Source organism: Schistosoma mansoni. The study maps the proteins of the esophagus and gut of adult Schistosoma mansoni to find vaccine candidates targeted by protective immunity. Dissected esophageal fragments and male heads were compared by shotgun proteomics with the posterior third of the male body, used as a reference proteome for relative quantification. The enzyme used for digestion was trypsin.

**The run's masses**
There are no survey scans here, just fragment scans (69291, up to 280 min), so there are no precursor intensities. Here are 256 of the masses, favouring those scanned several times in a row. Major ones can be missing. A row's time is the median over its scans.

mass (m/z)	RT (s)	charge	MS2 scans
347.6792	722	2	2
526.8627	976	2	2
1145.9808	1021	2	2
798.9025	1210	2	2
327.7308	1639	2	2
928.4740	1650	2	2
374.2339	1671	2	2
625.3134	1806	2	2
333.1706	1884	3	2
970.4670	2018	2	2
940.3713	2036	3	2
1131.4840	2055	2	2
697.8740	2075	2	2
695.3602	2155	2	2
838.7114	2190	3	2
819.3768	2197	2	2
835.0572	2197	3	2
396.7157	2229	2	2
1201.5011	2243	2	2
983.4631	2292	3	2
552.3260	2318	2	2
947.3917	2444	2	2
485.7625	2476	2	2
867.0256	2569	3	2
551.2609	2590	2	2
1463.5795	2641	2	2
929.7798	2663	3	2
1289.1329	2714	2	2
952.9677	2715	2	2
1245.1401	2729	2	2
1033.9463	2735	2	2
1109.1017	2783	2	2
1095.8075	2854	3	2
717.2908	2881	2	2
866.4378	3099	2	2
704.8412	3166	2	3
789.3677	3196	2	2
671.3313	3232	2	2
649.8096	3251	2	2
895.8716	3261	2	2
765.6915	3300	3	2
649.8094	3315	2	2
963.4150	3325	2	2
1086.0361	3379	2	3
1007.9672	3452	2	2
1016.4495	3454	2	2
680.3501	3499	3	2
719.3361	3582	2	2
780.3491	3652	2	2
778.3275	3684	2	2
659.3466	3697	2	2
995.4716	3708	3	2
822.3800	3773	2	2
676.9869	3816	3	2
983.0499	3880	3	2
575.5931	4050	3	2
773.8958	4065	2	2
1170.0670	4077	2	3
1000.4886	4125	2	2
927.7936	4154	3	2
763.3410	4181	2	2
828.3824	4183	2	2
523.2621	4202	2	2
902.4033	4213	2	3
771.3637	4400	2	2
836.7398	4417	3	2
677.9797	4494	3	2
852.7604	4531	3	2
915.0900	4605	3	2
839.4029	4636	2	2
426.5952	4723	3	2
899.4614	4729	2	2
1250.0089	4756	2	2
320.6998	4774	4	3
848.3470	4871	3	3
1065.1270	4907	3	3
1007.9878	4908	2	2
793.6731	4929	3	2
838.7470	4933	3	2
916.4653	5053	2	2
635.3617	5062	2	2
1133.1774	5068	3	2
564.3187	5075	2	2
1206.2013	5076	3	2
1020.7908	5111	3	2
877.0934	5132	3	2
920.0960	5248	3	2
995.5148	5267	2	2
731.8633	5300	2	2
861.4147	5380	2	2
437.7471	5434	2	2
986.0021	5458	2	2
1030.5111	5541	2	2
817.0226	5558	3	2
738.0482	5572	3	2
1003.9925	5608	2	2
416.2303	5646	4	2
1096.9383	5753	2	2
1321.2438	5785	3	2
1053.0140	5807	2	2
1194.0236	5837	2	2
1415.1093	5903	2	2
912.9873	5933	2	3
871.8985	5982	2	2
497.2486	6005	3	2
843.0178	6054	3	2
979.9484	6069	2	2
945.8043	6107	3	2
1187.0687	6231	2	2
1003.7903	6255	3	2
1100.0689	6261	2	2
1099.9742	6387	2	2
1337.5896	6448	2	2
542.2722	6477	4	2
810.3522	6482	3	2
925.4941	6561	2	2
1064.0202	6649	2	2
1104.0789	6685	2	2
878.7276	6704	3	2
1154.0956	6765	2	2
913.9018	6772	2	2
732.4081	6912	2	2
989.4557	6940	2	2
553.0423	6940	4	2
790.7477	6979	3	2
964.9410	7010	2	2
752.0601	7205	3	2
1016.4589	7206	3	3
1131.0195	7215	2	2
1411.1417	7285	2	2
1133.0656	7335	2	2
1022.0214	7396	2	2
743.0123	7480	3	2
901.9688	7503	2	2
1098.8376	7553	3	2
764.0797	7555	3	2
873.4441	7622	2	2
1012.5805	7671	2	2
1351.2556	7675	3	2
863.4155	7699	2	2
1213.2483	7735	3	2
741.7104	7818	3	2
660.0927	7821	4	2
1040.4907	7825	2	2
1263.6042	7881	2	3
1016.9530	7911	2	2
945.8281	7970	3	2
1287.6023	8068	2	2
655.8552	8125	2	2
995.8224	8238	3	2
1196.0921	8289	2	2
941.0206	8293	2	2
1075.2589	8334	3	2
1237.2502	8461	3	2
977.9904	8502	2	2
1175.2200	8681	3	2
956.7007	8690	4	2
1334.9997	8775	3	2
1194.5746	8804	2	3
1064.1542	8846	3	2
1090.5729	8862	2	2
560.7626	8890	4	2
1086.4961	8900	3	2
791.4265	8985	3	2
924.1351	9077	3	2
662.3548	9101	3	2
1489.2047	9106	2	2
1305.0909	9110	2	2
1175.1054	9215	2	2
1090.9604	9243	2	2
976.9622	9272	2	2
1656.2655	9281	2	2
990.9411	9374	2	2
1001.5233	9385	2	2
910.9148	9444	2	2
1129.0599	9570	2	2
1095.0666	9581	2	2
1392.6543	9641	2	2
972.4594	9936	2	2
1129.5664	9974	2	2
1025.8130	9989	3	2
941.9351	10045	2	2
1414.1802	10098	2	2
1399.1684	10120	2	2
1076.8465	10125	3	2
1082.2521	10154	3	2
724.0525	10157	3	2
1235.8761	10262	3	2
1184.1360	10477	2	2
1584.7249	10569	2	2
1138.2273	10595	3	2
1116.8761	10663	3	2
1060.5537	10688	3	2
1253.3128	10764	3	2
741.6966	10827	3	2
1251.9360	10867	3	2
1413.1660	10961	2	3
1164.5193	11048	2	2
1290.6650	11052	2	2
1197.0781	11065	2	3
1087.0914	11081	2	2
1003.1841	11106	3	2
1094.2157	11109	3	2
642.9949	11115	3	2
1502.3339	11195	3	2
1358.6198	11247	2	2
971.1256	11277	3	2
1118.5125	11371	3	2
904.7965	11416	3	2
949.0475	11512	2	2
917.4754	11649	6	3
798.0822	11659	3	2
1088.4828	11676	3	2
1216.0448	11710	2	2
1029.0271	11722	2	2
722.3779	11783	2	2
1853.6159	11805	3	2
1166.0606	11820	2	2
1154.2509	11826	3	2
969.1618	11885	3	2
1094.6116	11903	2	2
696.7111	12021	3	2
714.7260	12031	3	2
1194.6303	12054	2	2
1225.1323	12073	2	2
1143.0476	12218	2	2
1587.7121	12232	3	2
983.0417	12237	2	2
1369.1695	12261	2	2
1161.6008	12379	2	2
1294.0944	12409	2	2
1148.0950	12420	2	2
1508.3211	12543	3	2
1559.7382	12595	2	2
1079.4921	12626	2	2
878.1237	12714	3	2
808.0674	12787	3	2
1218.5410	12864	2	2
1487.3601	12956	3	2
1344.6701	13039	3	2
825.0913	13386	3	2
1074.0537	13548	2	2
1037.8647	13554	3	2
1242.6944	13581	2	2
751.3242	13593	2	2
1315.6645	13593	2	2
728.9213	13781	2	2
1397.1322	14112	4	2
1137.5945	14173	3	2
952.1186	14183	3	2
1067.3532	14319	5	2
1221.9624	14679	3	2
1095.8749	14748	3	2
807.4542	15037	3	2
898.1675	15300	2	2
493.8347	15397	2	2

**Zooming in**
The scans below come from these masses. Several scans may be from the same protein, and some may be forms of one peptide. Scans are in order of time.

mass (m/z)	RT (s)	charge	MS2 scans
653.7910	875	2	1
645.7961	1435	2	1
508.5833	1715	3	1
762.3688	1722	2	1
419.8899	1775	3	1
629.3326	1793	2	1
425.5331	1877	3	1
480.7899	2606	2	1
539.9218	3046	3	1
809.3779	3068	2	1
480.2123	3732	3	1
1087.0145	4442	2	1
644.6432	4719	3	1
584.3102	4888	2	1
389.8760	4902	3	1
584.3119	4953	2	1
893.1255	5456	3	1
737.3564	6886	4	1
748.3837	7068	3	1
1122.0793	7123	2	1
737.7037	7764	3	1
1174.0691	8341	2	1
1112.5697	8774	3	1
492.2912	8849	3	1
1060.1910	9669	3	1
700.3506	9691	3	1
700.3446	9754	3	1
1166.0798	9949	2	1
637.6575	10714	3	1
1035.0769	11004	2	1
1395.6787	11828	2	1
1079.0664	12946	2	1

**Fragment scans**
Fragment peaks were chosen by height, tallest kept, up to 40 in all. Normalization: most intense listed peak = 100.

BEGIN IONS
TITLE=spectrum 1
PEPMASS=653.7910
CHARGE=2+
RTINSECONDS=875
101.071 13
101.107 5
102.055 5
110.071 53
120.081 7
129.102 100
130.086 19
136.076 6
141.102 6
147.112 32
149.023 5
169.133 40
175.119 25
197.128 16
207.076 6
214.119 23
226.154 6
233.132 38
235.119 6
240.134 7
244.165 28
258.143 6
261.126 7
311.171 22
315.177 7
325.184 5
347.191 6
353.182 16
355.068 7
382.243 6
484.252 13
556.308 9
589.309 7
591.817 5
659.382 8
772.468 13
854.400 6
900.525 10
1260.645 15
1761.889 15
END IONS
Identified fragments: 147.112: y1, 347.191: y3, 484.252: y4, 261.126: b2, 129.102: y1-H2O, 130.086: y1-NH3, 258.143: y2-H2O, 854.400: y8-CH4SO, 197.128: b2-CH4SO, 325.184: b3-CH4SO, 233.132: a2, 101.071: imm. Q, 101.107: imm. K, 102.055: imm. E, 110.071: imm. H
Top hit: M[Oxidation]LQDM[Oxidation]ATHAEK, fairly confident

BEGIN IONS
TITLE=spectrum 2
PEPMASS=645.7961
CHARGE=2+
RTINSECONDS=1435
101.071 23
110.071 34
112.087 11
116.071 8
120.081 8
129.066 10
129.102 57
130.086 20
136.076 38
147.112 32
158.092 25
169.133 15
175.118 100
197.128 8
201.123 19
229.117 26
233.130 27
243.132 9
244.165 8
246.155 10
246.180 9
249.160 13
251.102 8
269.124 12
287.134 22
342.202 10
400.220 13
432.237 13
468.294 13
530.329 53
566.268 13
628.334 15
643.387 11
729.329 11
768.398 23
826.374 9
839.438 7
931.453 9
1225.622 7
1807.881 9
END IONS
Identified fragments: 147.112: y1, 129.102: y1-H2O, 130.086: y1-NH3, 101.071: imm. Q, 110.071: imm. H
Top hit: MLQDM[Oxidation]ATHAEK, tentative; or M[Oxidation]LQDMATHAEK, doubtful
The site of the modification is ambiguous.

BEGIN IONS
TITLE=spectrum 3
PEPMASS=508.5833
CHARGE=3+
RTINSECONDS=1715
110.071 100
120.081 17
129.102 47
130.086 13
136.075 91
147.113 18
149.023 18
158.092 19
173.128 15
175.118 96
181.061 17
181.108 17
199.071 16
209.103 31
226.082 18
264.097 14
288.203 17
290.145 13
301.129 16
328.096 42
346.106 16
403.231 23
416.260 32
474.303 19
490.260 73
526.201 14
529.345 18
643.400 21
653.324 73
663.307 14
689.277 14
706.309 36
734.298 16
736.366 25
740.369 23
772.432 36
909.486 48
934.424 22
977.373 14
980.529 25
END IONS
Identified fragments: 175.118: y1, 288.203: y2, 416.260: y3, 529.345: y4, 772.432: y6, 909.486: y7, 980.529: y8, 158.092: y1-NH3, 226.082: b2-H2O, 526.201: b4-H2O, 264.097: b4-NH3^2, 734.298: b6-H2O, 977.373: b8-H2O, 181.108: int. HA-CO, 209.103: int. HA, 301.129: int. YH, 110.071: imm. H, 136.075: imm. Y
Top hit: ENYHAHENIQLR, confident

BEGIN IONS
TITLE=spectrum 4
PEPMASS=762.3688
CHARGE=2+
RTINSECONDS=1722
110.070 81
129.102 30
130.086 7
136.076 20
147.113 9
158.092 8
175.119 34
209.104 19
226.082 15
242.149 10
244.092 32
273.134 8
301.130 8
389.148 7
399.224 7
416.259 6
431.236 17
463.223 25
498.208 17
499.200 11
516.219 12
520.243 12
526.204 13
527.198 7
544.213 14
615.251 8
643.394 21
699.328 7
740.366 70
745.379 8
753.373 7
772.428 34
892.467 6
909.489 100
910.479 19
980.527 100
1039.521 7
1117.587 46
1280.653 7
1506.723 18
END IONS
Same neutral mass as scan 3, at another charge and at about the same time. Recurring here: scan 3's y1, y3, y6, y7 and y8.
Identified fragments: 175.119: y1, 416.259: y3, 643.394: y5, 772.428: y6, 909.489: y7, 980.527: y8, 1117.587: y9, 1280.653: y10, 244.092: b2, 544.213: b4, 615.251: b5, 498.208: b8^2, 158.092: y1-NH3, 892.467: y7-NH3, 226.082: b2-H2O, 389.148: b3-H2O, 526.204: b4-H2O, 516.219: a4, 753.373: p-H2O^2, 209.104: int. HA, 242.149: int. IQ, 273.134: int. YH-CO, 301.130: int. YH, 110.070: imm. H, 136.076: imm. Y
Top hit: ENYHAHENIQLR, confident

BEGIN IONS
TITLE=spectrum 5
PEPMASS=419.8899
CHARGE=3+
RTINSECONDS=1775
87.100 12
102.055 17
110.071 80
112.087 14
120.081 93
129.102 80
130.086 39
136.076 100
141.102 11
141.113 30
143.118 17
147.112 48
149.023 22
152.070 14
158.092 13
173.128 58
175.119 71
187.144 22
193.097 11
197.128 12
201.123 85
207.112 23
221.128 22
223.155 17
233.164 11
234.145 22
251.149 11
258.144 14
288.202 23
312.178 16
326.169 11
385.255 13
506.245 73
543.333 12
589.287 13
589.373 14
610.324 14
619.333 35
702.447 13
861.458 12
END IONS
Identified fragments: 147.112: y1, 234.145: y2, 506.245: b4, 619.333: b5, 861.458: b7, 129.102: y1-H2O, 130.086: y1-NH3, 326.169: int. PDL, 102.055: imm. E, 110.071: imm. H, 112.087: imm. R-NH3, 136.076: imm. Y
Top hit: HRPDLIEYSK, confident

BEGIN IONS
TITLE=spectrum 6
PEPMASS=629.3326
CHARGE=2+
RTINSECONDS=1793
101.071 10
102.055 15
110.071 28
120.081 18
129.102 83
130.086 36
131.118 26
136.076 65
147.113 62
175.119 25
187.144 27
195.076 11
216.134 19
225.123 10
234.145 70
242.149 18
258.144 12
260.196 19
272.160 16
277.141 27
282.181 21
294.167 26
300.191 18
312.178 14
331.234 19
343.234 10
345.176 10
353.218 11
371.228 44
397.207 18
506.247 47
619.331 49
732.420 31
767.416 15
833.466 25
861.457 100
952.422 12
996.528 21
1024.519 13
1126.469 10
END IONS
The same neutral mass as scan 5, in a different charge state and at about the same time. Recurring here: scan 5's b4, b5, b7, y1 and y2.
Identified fragments: 147.113: y1, 234.145: y2, 397.207: y3, 294.167: b2, 506.247: b4, 619.331: b5, 732.420: b6, 861.457: b7, 1024.519: b8, 129.102: y1-H2O, 130.086: y1-NH3, 216.134: y2-H2O, 277.141: b2-NH3, 833.466: a7, 996.528: a8, 102.055: imm. E, 110.071: imm. H, 136.076: imm. Y
Top hit: HRPDLIEYSK, confident

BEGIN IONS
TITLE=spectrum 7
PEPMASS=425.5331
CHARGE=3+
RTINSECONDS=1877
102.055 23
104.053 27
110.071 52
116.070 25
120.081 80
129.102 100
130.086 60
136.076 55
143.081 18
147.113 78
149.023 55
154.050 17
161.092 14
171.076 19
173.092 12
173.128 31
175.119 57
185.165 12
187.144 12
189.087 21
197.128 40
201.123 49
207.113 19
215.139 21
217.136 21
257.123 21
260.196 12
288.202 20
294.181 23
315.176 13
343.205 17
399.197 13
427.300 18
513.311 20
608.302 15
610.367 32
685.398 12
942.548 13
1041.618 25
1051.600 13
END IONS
Identified fragments: 147.113: y1, 129.102: y1-H2O, 130.086: y1-NH3, 217.136: a2, 102.055: imm. E, 104.053: imm. M, 110.071: imm. H
Top hit: MLQDMATHAEK, tentative; or TSLM[Oxidation]GWYC[Carbamidomethyl]LK, doubtful
The evidence is split between these peptides.

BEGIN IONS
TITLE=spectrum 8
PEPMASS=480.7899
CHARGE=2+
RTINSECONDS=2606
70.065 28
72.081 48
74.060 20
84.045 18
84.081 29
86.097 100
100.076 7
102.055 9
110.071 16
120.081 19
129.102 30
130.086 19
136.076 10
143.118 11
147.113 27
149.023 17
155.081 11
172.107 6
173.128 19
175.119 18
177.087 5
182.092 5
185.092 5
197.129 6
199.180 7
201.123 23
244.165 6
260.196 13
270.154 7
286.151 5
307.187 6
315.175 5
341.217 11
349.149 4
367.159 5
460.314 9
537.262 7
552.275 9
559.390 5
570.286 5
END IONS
Identified fragments: 147.113: y1, 260.196: y2, 460.314: y4, 559.390: y5, 129.102: y1-H2O, 130.086: y1-NH3, 182.092: b2-H2O, 570.286: b6-H2O, 172.107: a2, 72.081: imm. V, 74.060: imm. T, 84.045: imm. Q-NH3, 84.081: imm. K-NH3, 86.097: imm. L/I
Top hit: QATTVSLLK, confident

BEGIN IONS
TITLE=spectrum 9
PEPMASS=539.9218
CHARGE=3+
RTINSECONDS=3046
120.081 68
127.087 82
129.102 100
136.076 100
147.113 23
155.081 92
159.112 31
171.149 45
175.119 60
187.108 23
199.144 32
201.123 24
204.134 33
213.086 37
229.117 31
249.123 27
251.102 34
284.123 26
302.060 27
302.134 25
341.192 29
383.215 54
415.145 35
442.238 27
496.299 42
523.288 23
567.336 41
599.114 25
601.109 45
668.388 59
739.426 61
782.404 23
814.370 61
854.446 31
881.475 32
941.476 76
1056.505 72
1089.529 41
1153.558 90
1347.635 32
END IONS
Identified fragments: 175.119: y1, 383.215: y3, 496.299: y4, 567.336: y5, 668.388: y6, 739.426: y7, 854.446: y8, 941.476: y9, 1056.505: y10, 1153.558: y11, 187.108: b2, 302.134: b3, 284.123: b3-H2O, 159.112: a2, 213.086: int. PD, 415.145: int. PDSD, 136.076: imm. Y
Top hit: VSDYPDSDATAIAHR, confident
Apparently also in the isolation window: GPVEFFKEQDTHGK, 3+, precursor 540.27. Ions: 147.113: y1, 155.081: b2, 204.134: y2, 341.192: y3, 442.238: y4, 814.370: y7, 1089.529: y9

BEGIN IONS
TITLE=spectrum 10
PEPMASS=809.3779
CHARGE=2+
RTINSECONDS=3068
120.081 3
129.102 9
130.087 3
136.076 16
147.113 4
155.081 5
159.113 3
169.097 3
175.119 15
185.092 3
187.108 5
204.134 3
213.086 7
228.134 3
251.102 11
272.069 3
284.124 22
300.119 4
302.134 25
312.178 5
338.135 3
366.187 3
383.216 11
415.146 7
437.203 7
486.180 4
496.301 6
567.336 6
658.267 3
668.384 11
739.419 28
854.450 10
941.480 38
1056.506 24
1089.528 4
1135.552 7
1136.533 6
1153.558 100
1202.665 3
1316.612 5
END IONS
Same neutral mass as scan 9, at another charge and at about the same time. Shared peaks include scan 9's y4, y5, y6, y7, y8, y9, y10 and y11.
Identified fragments: 175.119: y1, 312.178: y2, 383.216: y3, 496.301: y4, 567.336: y5, 668.384: y6, 739.419: y7, 854.450: y8, 941.480: y9, 1056.506: y10, 1153.558: y11, 1316.612: y12, 187.108: b2, 302.134: b3, 366.187: y3-NH3, 1135.552: y11-H2O, 1136.533: y11-NH3, 169.097: b2-H2O, 284.124: b3-H2O, 159.113: a2, 185.092: int. PD-CO, 213.086: int. PD, 300.119: int. PDS, 415.146: int. PDSD, 486.180: int. PDSDA, 136.076: imm. Y
Top hit: VSDYPDSDATAIAHR, confident

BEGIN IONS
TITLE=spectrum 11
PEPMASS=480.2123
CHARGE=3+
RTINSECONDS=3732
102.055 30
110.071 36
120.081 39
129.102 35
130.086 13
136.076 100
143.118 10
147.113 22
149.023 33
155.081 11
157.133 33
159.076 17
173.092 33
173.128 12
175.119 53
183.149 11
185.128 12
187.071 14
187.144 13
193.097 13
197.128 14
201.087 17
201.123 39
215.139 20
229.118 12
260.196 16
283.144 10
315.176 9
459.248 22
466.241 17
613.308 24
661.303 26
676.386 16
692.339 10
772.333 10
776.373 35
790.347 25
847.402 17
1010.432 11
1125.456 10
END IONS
Identified fragments: 175.119: y1, 459.248: y3, 661.303: y5, 790.347: y6, 1010.432: y8, 1125.456: y9, 201.087: b2, 772.333: y6-H2O, 173.092: a2, 201.123: int. ID-CO, 229.118: int. ID, 102.055: imm. E, 110.071: imm. H, 120.081: imm. F, 136.076: imm. Y
Top hit: AEIDGYESDFHR, confident

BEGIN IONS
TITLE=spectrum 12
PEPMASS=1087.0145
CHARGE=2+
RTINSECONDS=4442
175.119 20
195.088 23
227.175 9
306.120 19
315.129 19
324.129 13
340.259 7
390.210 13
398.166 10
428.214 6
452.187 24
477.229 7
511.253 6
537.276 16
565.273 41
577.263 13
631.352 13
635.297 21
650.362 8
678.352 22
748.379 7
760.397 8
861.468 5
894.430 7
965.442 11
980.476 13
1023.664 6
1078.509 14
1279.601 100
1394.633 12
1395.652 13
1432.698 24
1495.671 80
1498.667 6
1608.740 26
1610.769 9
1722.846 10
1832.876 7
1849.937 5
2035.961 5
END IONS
Identified fragments: 175.119: y1, 390.210: y3, 631.352: y5, 760.397: y6, 980.476: y8, 1279.601: y11, 1394.633: y12, 1495.671: y13, 1608.740: y14, 2035.961: y18, 195.088: b2, 324.129: b3, 452.187: b4, 565.273: b5, 678.352: b6, 894.430: b8, 1832.876: y16-NH3, 306.120: b3-H2O, 537.276: a5, 650.362: a6, 1078.509: p-NH3^2, 227.175: int. LI, 315.129: int. GEQ, 428.214: int. GEQL
Top hit: HGEQLITDGNQGYEQISQR, confident

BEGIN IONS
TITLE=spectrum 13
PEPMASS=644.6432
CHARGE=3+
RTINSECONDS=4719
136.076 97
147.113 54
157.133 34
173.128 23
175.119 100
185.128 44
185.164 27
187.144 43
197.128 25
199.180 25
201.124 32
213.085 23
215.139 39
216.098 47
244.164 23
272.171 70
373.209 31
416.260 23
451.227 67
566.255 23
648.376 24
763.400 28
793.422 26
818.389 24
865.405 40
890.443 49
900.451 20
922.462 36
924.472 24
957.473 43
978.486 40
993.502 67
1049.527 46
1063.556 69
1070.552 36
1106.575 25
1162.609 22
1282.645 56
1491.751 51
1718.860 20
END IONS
Identified fragments: 175.119: y1, 648.376: y6, 763.400: y7, 900.451: y8, 957.473: y9, 1070.552: y10, 1282.645: y12, 216.098: b2
Top hit: SQLM[Oxidation]SSPDLGHDLSSVSR, fairly confident

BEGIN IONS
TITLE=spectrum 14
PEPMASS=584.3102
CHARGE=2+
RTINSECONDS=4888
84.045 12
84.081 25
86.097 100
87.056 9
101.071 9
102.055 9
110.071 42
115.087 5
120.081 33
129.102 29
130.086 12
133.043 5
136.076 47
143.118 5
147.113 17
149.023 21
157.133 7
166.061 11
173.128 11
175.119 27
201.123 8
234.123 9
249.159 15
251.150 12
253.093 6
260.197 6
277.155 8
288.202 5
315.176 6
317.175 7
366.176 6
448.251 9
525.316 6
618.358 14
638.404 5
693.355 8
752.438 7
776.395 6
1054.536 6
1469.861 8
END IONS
Identified fragments: 147.113: y1, 260.197: y2, 1054.536: y8, 251.150: b2, 366.176: b3, 129.102: y1-H2O, 130.086: y1-NH3, 84.045: imm. E-H2O, 84.081: imm. K-NH3, 86.097: imm. L/I, 87.056: imm. N, 102.055: imm. E, 110.071: imm. H
Top hit: IHDLWNELK, confident

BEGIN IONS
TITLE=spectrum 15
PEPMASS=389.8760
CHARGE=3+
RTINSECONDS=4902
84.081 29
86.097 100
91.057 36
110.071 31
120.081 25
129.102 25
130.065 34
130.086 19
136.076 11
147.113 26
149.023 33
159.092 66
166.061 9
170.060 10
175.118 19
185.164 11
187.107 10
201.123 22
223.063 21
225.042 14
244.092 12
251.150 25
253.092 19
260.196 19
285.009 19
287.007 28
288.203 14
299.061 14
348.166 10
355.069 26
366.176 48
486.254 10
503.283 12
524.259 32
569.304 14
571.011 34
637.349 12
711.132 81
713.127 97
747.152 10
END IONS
Same neutral mass as scan 14, at another charge and at about the same time. Shared peaks include that scan's b2, b3, y1 and y2.
Identified fragments: 147.113: y1, 260.196: y2, 503.283: y4, 251.150: b2, 366.176: b3, 129.102: y1-H2O, 130.086: y1-NH3, 486.254: y4-NH3, 348.166: b3-H2O, 84.081: imm. K-NH3, 86.097: imm. L/I, 110.071: imm. H, 159.092: imm. W
Top hit: IHDLWNELK, confident

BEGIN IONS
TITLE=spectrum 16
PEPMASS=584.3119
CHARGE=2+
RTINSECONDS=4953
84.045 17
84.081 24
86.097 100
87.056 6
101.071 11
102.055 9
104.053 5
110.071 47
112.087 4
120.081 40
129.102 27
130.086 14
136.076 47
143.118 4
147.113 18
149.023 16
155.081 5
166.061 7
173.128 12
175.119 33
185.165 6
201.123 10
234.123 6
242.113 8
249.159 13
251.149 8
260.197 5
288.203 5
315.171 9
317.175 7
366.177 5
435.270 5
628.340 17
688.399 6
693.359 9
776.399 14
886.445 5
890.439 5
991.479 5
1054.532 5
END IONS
Same neutral mass as scan 15, at another charge. Recurring here: that scan's b2, b3, y1 and y2.
Identified fragments: 147.113: y1, 260.197: y2, 1054.532: y8, 251.149: b2, 366.177: b3, 129.102: y1-H2O, 130.086: y1-NH3, 84.045: imm. E-H2O, 84.081: imm. K-NH3, 86.097: imm. L/I, 87.056: imm. N, 102.055: imm. E, 110.071: imm. H
Top hit: IHDLWNELK, confident

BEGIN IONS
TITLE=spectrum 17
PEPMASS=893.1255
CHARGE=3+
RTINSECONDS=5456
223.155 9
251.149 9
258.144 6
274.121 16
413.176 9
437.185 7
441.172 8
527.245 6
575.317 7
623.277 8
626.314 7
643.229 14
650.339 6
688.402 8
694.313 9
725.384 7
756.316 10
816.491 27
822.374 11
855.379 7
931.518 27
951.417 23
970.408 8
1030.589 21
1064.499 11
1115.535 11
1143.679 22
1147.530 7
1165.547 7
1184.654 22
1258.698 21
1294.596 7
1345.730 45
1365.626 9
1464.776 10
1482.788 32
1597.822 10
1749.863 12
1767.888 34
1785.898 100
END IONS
Identified fragments: 1184.654: y11, 251.149: b2, 623.277: b5, 694.313: b6, 822.374: b7, 951.417: b8, 1064.499: b9, 1165.547: b10, 1294.596: b11, 1365.626: b12, 258.144: y2-H2O, 1147.530: b10-H2O, 223.155: a2, 527.245: int. PETQA, 626.314: int. PETQAV
Top hit: HLDEQAQELTEAKPETQAVVIAEK, fairly confident
Apparently also in the isolation window: STDHSDLVDKLTEVAR, 2+, precursor 893.45. Ions: 441.172: b4, 575.317: y5, 643.229: b6, 688.402: y6, 756.316: b7, 816.491: y7, 855.379: b8, 931.518: y8, 970.408: b9, 1030.589: y9, 1143.679: y10, 1258.698: y11, 1345.730: y12, 1482.788: y13, 1597.822: y14

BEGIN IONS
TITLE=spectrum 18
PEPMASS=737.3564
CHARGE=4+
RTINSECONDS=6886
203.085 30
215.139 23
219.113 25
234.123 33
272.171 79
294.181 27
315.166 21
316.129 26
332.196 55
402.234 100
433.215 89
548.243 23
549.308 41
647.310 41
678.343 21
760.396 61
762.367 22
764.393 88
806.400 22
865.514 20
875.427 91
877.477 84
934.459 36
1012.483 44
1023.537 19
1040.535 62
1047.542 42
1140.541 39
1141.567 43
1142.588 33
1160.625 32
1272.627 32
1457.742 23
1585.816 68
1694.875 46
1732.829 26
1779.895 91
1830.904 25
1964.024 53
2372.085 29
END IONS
Identified fragments: 433.215: y4, 548.243: y5, 647.310: y6, 760.396: y7, 875.427: y8, 1012.483: y9, 1140.541: y11, 1732.829: y16, 2372.085: y21, 315.166: b3
Top hit: SLNFLC[Carbamidomethyl]DQHVHLENVGAHDIVDGNSR, fairly confident

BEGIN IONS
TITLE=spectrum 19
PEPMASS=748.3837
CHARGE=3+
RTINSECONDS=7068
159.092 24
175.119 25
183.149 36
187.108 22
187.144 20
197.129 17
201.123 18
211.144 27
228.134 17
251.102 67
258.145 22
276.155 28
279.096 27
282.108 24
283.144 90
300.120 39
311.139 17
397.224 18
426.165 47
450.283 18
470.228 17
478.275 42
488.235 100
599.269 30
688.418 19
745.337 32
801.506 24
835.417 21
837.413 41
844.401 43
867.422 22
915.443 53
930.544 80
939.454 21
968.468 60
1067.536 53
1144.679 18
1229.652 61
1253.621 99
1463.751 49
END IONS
Identified fragments: 276.155: y2, 488.235: y4, 745.337: y6, 844.401: y7, 915.443: y8, 228.134: b2, 478.275: b4, 688.418: b6, 930.544: b8, 1229.652: b11, 258.145: y2-H2O, 470.228: y4-H2O, 599.269: y5-NH3, 450.283: a4, 282.108: int. PSD-H2O, 300.120: int. PSD
Top hit: LNLHPLLEPSDVAVEQPDEK, fairly confident
Apparently also in the isolation window: FYDVGAEPIWVTNQFHGHK, 3+, precursor 749.03. Ions: 311.139: b2, 426.165: b3, 867.422: y7, 968.468: y8, 1067.536: y9, 1253.621: y10, 1463.751: y12

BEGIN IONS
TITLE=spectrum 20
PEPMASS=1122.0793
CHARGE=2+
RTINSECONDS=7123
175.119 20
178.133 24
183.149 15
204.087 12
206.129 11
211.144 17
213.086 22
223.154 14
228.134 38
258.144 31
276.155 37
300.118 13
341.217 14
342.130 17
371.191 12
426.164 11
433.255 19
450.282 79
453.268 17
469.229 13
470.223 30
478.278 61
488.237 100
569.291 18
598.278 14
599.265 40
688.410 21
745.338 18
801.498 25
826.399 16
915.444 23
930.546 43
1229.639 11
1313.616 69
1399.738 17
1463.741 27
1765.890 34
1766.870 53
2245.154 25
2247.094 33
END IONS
The same neutral mass as scan 19, in a different charge state. Shared peaks include scan 19's b4, b6, b8, b11, y2, y4, y6 and y8.
Identified fragments: 276.155: y2, 488.237: y4, 745.338: y6, 915.444: y8, 1313.616: y12, 1765.890: y16, 228.134: b2, 341.217: b3, 478.278: b4, 688.410: b6, 801.498: b7, 930.546: b8, 1229.639: b11, 1399.738: b13, 258.144: y2-H2O, 470.223: y4-H2O, 598.278: y5-H2O, 599.265: y5-NH3, 826.399: y7-H2O, 450.282: a4, 183.149: int. PL-CO, 211.144: int. PL, 213.086: int. PD, 300.118: int. PSD, 342.130: int. PDE, 453.268: int. PLLE, 569.291: int. PSDVAV
Top hit: LNLHPLLEPSDVAVEQPDEK, confident

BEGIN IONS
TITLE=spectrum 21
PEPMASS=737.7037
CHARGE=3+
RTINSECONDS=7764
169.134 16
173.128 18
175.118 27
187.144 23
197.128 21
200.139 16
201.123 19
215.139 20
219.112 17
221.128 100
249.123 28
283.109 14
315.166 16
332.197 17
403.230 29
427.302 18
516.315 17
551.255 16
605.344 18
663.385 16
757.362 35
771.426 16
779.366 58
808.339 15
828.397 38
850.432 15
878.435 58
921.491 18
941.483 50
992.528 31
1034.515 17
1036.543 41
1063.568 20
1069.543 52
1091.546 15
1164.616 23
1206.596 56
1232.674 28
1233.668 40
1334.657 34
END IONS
Identified fragments: 175.118: y1, 757.362: y6, 828.397: y7, 941.483: y8, 1069.543: y9, 1206.596: y10, 1334.657: y11, 249.123: b2, 221.128: a2, 173.128: int. SL-CO, 201.123: int. SL, 219.112: int. FA, 315.166: int. NSL
Top hit: TFANSLSGVQHQLAGFNTYR, fairly confident

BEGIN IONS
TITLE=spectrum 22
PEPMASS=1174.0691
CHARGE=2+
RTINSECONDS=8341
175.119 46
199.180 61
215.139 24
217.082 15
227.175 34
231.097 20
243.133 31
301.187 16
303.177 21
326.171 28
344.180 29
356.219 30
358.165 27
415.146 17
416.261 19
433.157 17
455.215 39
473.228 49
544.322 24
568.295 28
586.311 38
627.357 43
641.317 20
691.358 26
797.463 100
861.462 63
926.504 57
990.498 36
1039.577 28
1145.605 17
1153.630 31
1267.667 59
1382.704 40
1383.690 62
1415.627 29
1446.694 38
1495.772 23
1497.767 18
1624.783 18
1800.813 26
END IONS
Identified fragments: 175.119: y1, 303.177: y2, 416.261: y3, 544.322: y4, 691.358: y5, 861.462: y7, 990.498: y8, 1446.694: y12, 227.175: b2, 356.219: b3, 627.357: y5-CH4SO, 797.463: y7-CH4SO, 926.504: y8-CH4SO, 1153.630: y10-CH4SO, 1267.667: y11-CH4SO, 1382.704: y12-CH4SO, 641.317: b6-H2O, 199.180: a2, 433.157: int. ESTD
Top hit: LIESTDELDNNLEGIM[Oxidation]QLQR, fairly confident

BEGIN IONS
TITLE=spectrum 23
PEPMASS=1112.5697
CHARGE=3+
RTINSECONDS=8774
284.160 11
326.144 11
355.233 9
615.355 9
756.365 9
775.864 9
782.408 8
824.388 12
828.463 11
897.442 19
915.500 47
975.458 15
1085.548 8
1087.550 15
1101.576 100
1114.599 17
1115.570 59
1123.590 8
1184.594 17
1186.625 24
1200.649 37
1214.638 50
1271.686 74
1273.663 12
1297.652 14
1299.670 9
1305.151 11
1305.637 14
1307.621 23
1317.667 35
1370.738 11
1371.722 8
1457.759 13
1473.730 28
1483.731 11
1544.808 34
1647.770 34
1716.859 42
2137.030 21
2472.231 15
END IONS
Identified fragments: 782.408: y6, 897.442: y7, 1115.570: b10, 1214.638: b11, 326.144: int. PNN
Top hit: RTQITVASEEVPNNLEEAETLLDQHEQLK isolated at M+1, tentative

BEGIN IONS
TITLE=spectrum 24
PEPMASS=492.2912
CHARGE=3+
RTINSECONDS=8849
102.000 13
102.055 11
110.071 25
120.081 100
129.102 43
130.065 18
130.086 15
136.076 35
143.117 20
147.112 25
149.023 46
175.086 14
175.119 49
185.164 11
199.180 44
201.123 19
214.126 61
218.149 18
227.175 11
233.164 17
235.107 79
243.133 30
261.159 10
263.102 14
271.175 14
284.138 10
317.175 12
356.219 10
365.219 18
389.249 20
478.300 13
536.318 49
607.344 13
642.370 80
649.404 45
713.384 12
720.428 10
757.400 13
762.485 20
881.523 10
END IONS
Identified fragments: 175.119: y1, 389.249: y3, 536.318: y4, 649.404: y5, 762.485: y6, 713.384: b7, 271.175: y2-NH3, 642.370: b12-NH3^2, 102.055: a1, 120.081: imm. F
Top hit: EKGGLEVLLFTIR, fairly confident
Apparently also in the isolation window: DFIELFAK, 2+, precursor 491.77. Ions: 147.112: y1, 218.149: y2, 263.102: b2, 365.219: y3, 478.300: y4, 607.344: y5, 720.428: y6

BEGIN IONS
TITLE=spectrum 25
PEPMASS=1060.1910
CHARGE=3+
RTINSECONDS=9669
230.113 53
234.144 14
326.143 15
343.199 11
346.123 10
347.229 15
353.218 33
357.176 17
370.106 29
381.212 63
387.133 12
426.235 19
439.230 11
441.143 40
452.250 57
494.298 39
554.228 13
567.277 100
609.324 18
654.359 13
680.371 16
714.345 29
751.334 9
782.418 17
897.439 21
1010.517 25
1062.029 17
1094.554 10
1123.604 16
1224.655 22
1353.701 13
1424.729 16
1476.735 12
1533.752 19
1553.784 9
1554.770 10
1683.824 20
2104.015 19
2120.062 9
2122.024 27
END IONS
Identified fragments: 654.359: y5, 782.418: y6, 897.439: y7, 1010.517: y8, 1123.604: y9, 1224.655: y10, 1353.701: y11, 1424.729: y12, 1553.784: y13, 230.113: b2, 343.199: b3, 2104.015: y18-NH3, 426.235: b4-H2O, 326.143: int. PNN, 346.123: int. SEE, 357.176: int. NLE, 439.230: int. PNNL
Top hit: TQITVASEEVPNNLEEAETLLDQHEQLK, fairly confident

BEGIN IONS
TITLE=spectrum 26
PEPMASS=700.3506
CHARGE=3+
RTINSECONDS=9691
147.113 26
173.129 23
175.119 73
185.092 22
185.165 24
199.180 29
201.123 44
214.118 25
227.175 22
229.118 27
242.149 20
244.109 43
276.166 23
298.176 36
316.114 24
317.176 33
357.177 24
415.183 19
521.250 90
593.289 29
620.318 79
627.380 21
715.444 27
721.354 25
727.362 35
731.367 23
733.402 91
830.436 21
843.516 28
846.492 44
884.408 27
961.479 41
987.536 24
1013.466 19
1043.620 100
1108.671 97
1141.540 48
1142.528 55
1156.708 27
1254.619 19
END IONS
Identified fragments: 175.119: y1, 276.166: y2, 593.289: y5, 721.354: y6, 884.408: y7, 1013.466: y8
Top hit: FQIQDIIVEEYQTSETR, fairly confident
Apparently also in the isolation window: DAEVKPSDIGEIILVGGMTR, 3+, precursor 700.71. Ions: 316.114: b3, 415.183: b4, 521.250: y5, 620.318: y6, 727.362: b7, 733.402: y7, 846.492: y8, 1141.540: b11, 1254.619: b12

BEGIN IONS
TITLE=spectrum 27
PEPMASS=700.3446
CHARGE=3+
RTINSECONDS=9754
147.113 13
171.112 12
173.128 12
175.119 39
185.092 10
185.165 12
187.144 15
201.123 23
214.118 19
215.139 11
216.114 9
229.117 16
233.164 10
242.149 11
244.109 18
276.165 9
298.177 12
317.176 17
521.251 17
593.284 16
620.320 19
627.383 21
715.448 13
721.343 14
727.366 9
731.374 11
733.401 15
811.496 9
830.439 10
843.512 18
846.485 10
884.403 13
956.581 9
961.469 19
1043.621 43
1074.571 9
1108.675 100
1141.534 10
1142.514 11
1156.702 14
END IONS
Same precursor as scan 26. The peaks in common include that scan's y1, y2, y5, y6 and y7.
Identified fragments: 175.119: y1, 276.165: y2, 593.284: y5, 721.343: y6, 884.403: y7, 727.366: b6-H2O
Top hit: FQIQDIIVEEYQTSETR, fairly confident

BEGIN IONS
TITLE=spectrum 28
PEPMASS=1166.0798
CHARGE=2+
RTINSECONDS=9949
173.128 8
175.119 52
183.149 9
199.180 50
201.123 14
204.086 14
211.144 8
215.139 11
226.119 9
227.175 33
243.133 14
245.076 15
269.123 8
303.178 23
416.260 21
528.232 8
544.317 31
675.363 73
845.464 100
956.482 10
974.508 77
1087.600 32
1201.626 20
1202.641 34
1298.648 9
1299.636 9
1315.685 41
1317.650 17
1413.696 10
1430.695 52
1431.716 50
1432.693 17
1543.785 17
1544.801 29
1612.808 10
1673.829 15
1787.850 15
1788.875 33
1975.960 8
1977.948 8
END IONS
Compared with scan 22, the neutral mass is about 15.98 Da lighter. Shared peaks include that scan's b2, y1, y2, y3 and y4. Shifted by that mass: that scan's y5 to 675.363, y7 to 845.464, y8 to 974.508, y12 to 1430.695.
Identified fragments: 175.119: y1, 303.178: y2, 416.260: y3, 544.317: y4, 675.363: y5, 845.464: y7, 974.508: y8, 1087.600: y9, 1201.626: y10, 1315.685: y11, 1430.695: y12, 1543.785: y13, 1975.960: y17, 227.175: b2, 1787.850: b16, 956.482: y8-H2O, 1298.648: y11-NH3, 1413.696: y12-NH3, 199.180: a2, 215.139: int. IE-CO, 243.133: int. IE, 245.076: int. DE, 1544.801: y13 isotope
Top hit: LIESTDELDNNLEGIMQLQR, confident

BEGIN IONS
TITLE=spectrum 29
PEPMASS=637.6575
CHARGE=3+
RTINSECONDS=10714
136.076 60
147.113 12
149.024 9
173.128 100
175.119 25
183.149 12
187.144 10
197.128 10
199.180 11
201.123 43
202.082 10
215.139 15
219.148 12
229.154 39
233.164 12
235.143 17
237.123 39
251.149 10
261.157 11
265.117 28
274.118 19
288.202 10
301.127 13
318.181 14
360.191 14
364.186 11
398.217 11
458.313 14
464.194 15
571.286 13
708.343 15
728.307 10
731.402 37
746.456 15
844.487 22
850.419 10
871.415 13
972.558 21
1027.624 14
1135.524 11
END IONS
Identified fragments: 147.113: y1, 261.157: y2, 571.286: y4, 708.343: y5, 871.415: y6, 1135.524: y8, 201.123: b2, 173.128: a2, 364.186: int. TYV, 464.194: int. YYH, 136.076: imm. Y
Top hit: SIITYVVTYYHYFNK, fairly confident

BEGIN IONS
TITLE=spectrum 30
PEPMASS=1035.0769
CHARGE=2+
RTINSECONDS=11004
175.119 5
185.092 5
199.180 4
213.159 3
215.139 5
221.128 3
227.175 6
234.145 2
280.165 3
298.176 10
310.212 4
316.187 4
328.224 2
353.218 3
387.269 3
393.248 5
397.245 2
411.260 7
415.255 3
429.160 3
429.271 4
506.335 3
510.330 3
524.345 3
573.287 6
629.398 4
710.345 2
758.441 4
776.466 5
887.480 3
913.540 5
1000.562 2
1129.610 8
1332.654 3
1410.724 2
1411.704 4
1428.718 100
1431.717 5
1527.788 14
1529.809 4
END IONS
Identified fragments: 175.119: y1, 387.269: y3, 629.398: y5, 758.441: y6, 887.480: y7, 1000.562: y8, 1129.610: y9, 1428.718: y12, 1527.788: y13, 227.175: b2, 328.224: b3, 429.271: b4, 1411.704: y12-NH3, 310.212: b3-H2O, 411.260: b4-H2O, 524.345: b5-H2O, 199.180: a2, 185.092: int. PS, 213.159: int. LV, 215.139: int. LT, 298.176: int. LTT-H2O, 316.187: int. LTT, 397.245: int. LVPS, 415.255: int. TTLV, 429.160: int. PSDE
Top hit: LLTTLVPSDEIEELEVIR, confident

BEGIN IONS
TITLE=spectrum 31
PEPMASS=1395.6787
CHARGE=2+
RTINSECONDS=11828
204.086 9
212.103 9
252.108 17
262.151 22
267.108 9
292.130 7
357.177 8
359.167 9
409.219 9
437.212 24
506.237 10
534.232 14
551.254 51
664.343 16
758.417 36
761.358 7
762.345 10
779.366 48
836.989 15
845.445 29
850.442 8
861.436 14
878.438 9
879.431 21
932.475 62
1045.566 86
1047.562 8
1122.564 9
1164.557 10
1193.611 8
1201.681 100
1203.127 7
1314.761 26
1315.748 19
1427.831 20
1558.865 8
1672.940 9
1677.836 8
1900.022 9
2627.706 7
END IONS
Identified fragments: 861.436: y7, 1164.557: y10, 357.177: b3
Top hit: QLDLSYQYNQFLIESSETANWIK, tentative

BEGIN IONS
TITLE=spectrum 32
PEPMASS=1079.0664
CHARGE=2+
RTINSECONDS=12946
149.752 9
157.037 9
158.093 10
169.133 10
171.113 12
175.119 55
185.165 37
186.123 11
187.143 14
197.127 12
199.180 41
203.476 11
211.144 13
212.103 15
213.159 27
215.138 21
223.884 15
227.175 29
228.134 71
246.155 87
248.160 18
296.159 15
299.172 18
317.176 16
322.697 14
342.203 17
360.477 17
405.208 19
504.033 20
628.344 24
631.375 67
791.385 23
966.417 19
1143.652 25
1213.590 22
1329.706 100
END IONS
Identified fragments: 175.119: y1, 405.208: y3, 631.375: y5, 1329.706: y11, 213.159: b2, 342.203: b3, 158.093: y1-NH3, 185.165: a2, 299.172: int. GQL
Top hit: IVEMNQLWGQLVDLITER, fairly confident

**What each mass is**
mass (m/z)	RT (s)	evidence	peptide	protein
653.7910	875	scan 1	M[Oxidation]LQDM[Oxidation]ATHAEK	Spectrin beta chain (A0A3Q0KNV9)
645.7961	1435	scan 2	MLQDM[Oxidation]ATHAEK (only a guess)	Spectrin beta chain (A0A3Q0KNV9), if the peptide is right
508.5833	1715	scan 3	ENYHAHENIQLR	Spectrin beta chain (A0A3Q0KNV9)
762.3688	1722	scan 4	ENYHAHENIQLR	Spectrin beta chain (A0A3Q0KNV9)
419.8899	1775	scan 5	HRPDLIEYSK	Spectrin beta chain (A0A3Q0KNV9)
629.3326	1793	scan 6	HRPDLIEYSK	Spectrin beta chain (A0A3Q0KNV9)
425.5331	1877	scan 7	MLQDMATHAEK (uncertain)	Spectrin beta chain (A0A3Q0KNV9), if the peptide is right
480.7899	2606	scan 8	QATTVSLLK	Spectrin beta chain (A0A3Q0KNV9)
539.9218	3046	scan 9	VSDYPDSDATAIAHR	Spectrin beta chain (A0A3Q0KNV9)
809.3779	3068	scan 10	VSDYPDSDATAIAHR	Spectrin beta chain (A0A3Q0KNV9)
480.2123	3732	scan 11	AEIDGYESDFHR	Spectrin beta chain (A0A3Q0KNV9)
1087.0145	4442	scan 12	HGEQLITDGNQGYEQISQR	Spectrin beta chain (A0A3Q0KNV9)
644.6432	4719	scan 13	SQLM[Oxidation]SSPDLGHDLSSVSR	Spectrin beta chain (A0A3Q0KNV9)
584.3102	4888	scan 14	IHDLWNELK	Spectrin beta chain (A0A3Q0KNV9)
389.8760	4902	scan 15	IHDLWNELK	Spectrin beta chain (A0A3Q0KNV9)
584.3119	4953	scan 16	IHDLWNELK	Spectrin beta chain (A0A3Q0KNV9)
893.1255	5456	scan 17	HLDEQAQELTEAKPETQAVVIAEK	Spectrin beta chain (A0A3Q0KNV9)
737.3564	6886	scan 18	SLNFLC[Carbamidomethyl]DQHVHLENVGAHDIVDGNSR	Spectrin beta chain (A0A3Q0KNV9)
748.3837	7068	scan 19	LNLHPLLEPSDVAVEQPDEK	Spectrin beta chain (A0A3Q0KNV9)
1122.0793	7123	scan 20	LNLHPLLEPSDVAVEQPDEK	Spectrin beta chain (A0A3Q0KNV9)
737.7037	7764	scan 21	TFANSLSGVQHQLAGFNTYR	Spectrin beta chain (A0A3Q0KNV9)
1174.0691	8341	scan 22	LIESTDELDNNLEGIM[Oxidation]QLQR	Spectrin beta chain (A0A3Q0KNV9)
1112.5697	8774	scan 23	RTQITVASEEVPNNLEEAETLLDQHEQLK isolated at M+1 (uncertain)	Spectrin beta chain (A0A3Q0KNV9), if the peptide is right
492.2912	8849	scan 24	EKGGLEVLLFTIR	Spectrin beta chain (A0A3Q0KNV9)
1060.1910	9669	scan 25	TQITVASEEVPNNLEEAETLLDQHEQLK	Spectrin beta chain (A0A3Q0KNV9)
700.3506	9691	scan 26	FQIQDIIVEEYQTSETR	Spectrin beta chain (A0A3Q0KNV9)
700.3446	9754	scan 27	FQIQDIIVEEYQTSETR	Spectrin beta chain (A0A3Q0KNV9)
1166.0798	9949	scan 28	LIESTDELDNNLEGIMQLQR	Spectrin beta chain (A0A3Q0KNV9)
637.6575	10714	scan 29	SIITYVVTYYHYFNK	Spectrin beta chain (A0A3Q0KNV9)
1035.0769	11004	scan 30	LLTTLVPSDEIEELEVIR	Spectrin beta chain (A0A3Q0KNV9)
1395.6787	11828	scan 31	QLDLSYQYNQFLIESSETANWIK (uncertain)	Spectrin beta chain (A0A3Q0KNV9), if the peptide is right
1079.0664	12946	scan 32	IVEMNQLWGQLVDLITER	Spectrin beta chain (A0A3Q0KNV9)

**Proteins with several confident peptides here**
- Scans 1, 3, 4, 5, 6, 8, 9, 10, 11, 12, 13, 14, 15, 16, 17, 18, 19, 20, 21, 22, 24, 25, 26, 27, 28, 29, 30 and 32: 20 peptides of Spectrin beta chain (A0A3Q0KNV9). These scans cover residues 118-143, 156-172, 214-223, 244-278, 328-347, 357-369, 490-501, 662-679, 704-740, 780-788, 814-828, 876-893, 982-1001, 1019-1042, 1045-1053, 1086-1125 and 1444-1454 of its 2340 residues. Scans 2, 7, 23 and 31 may belong here too.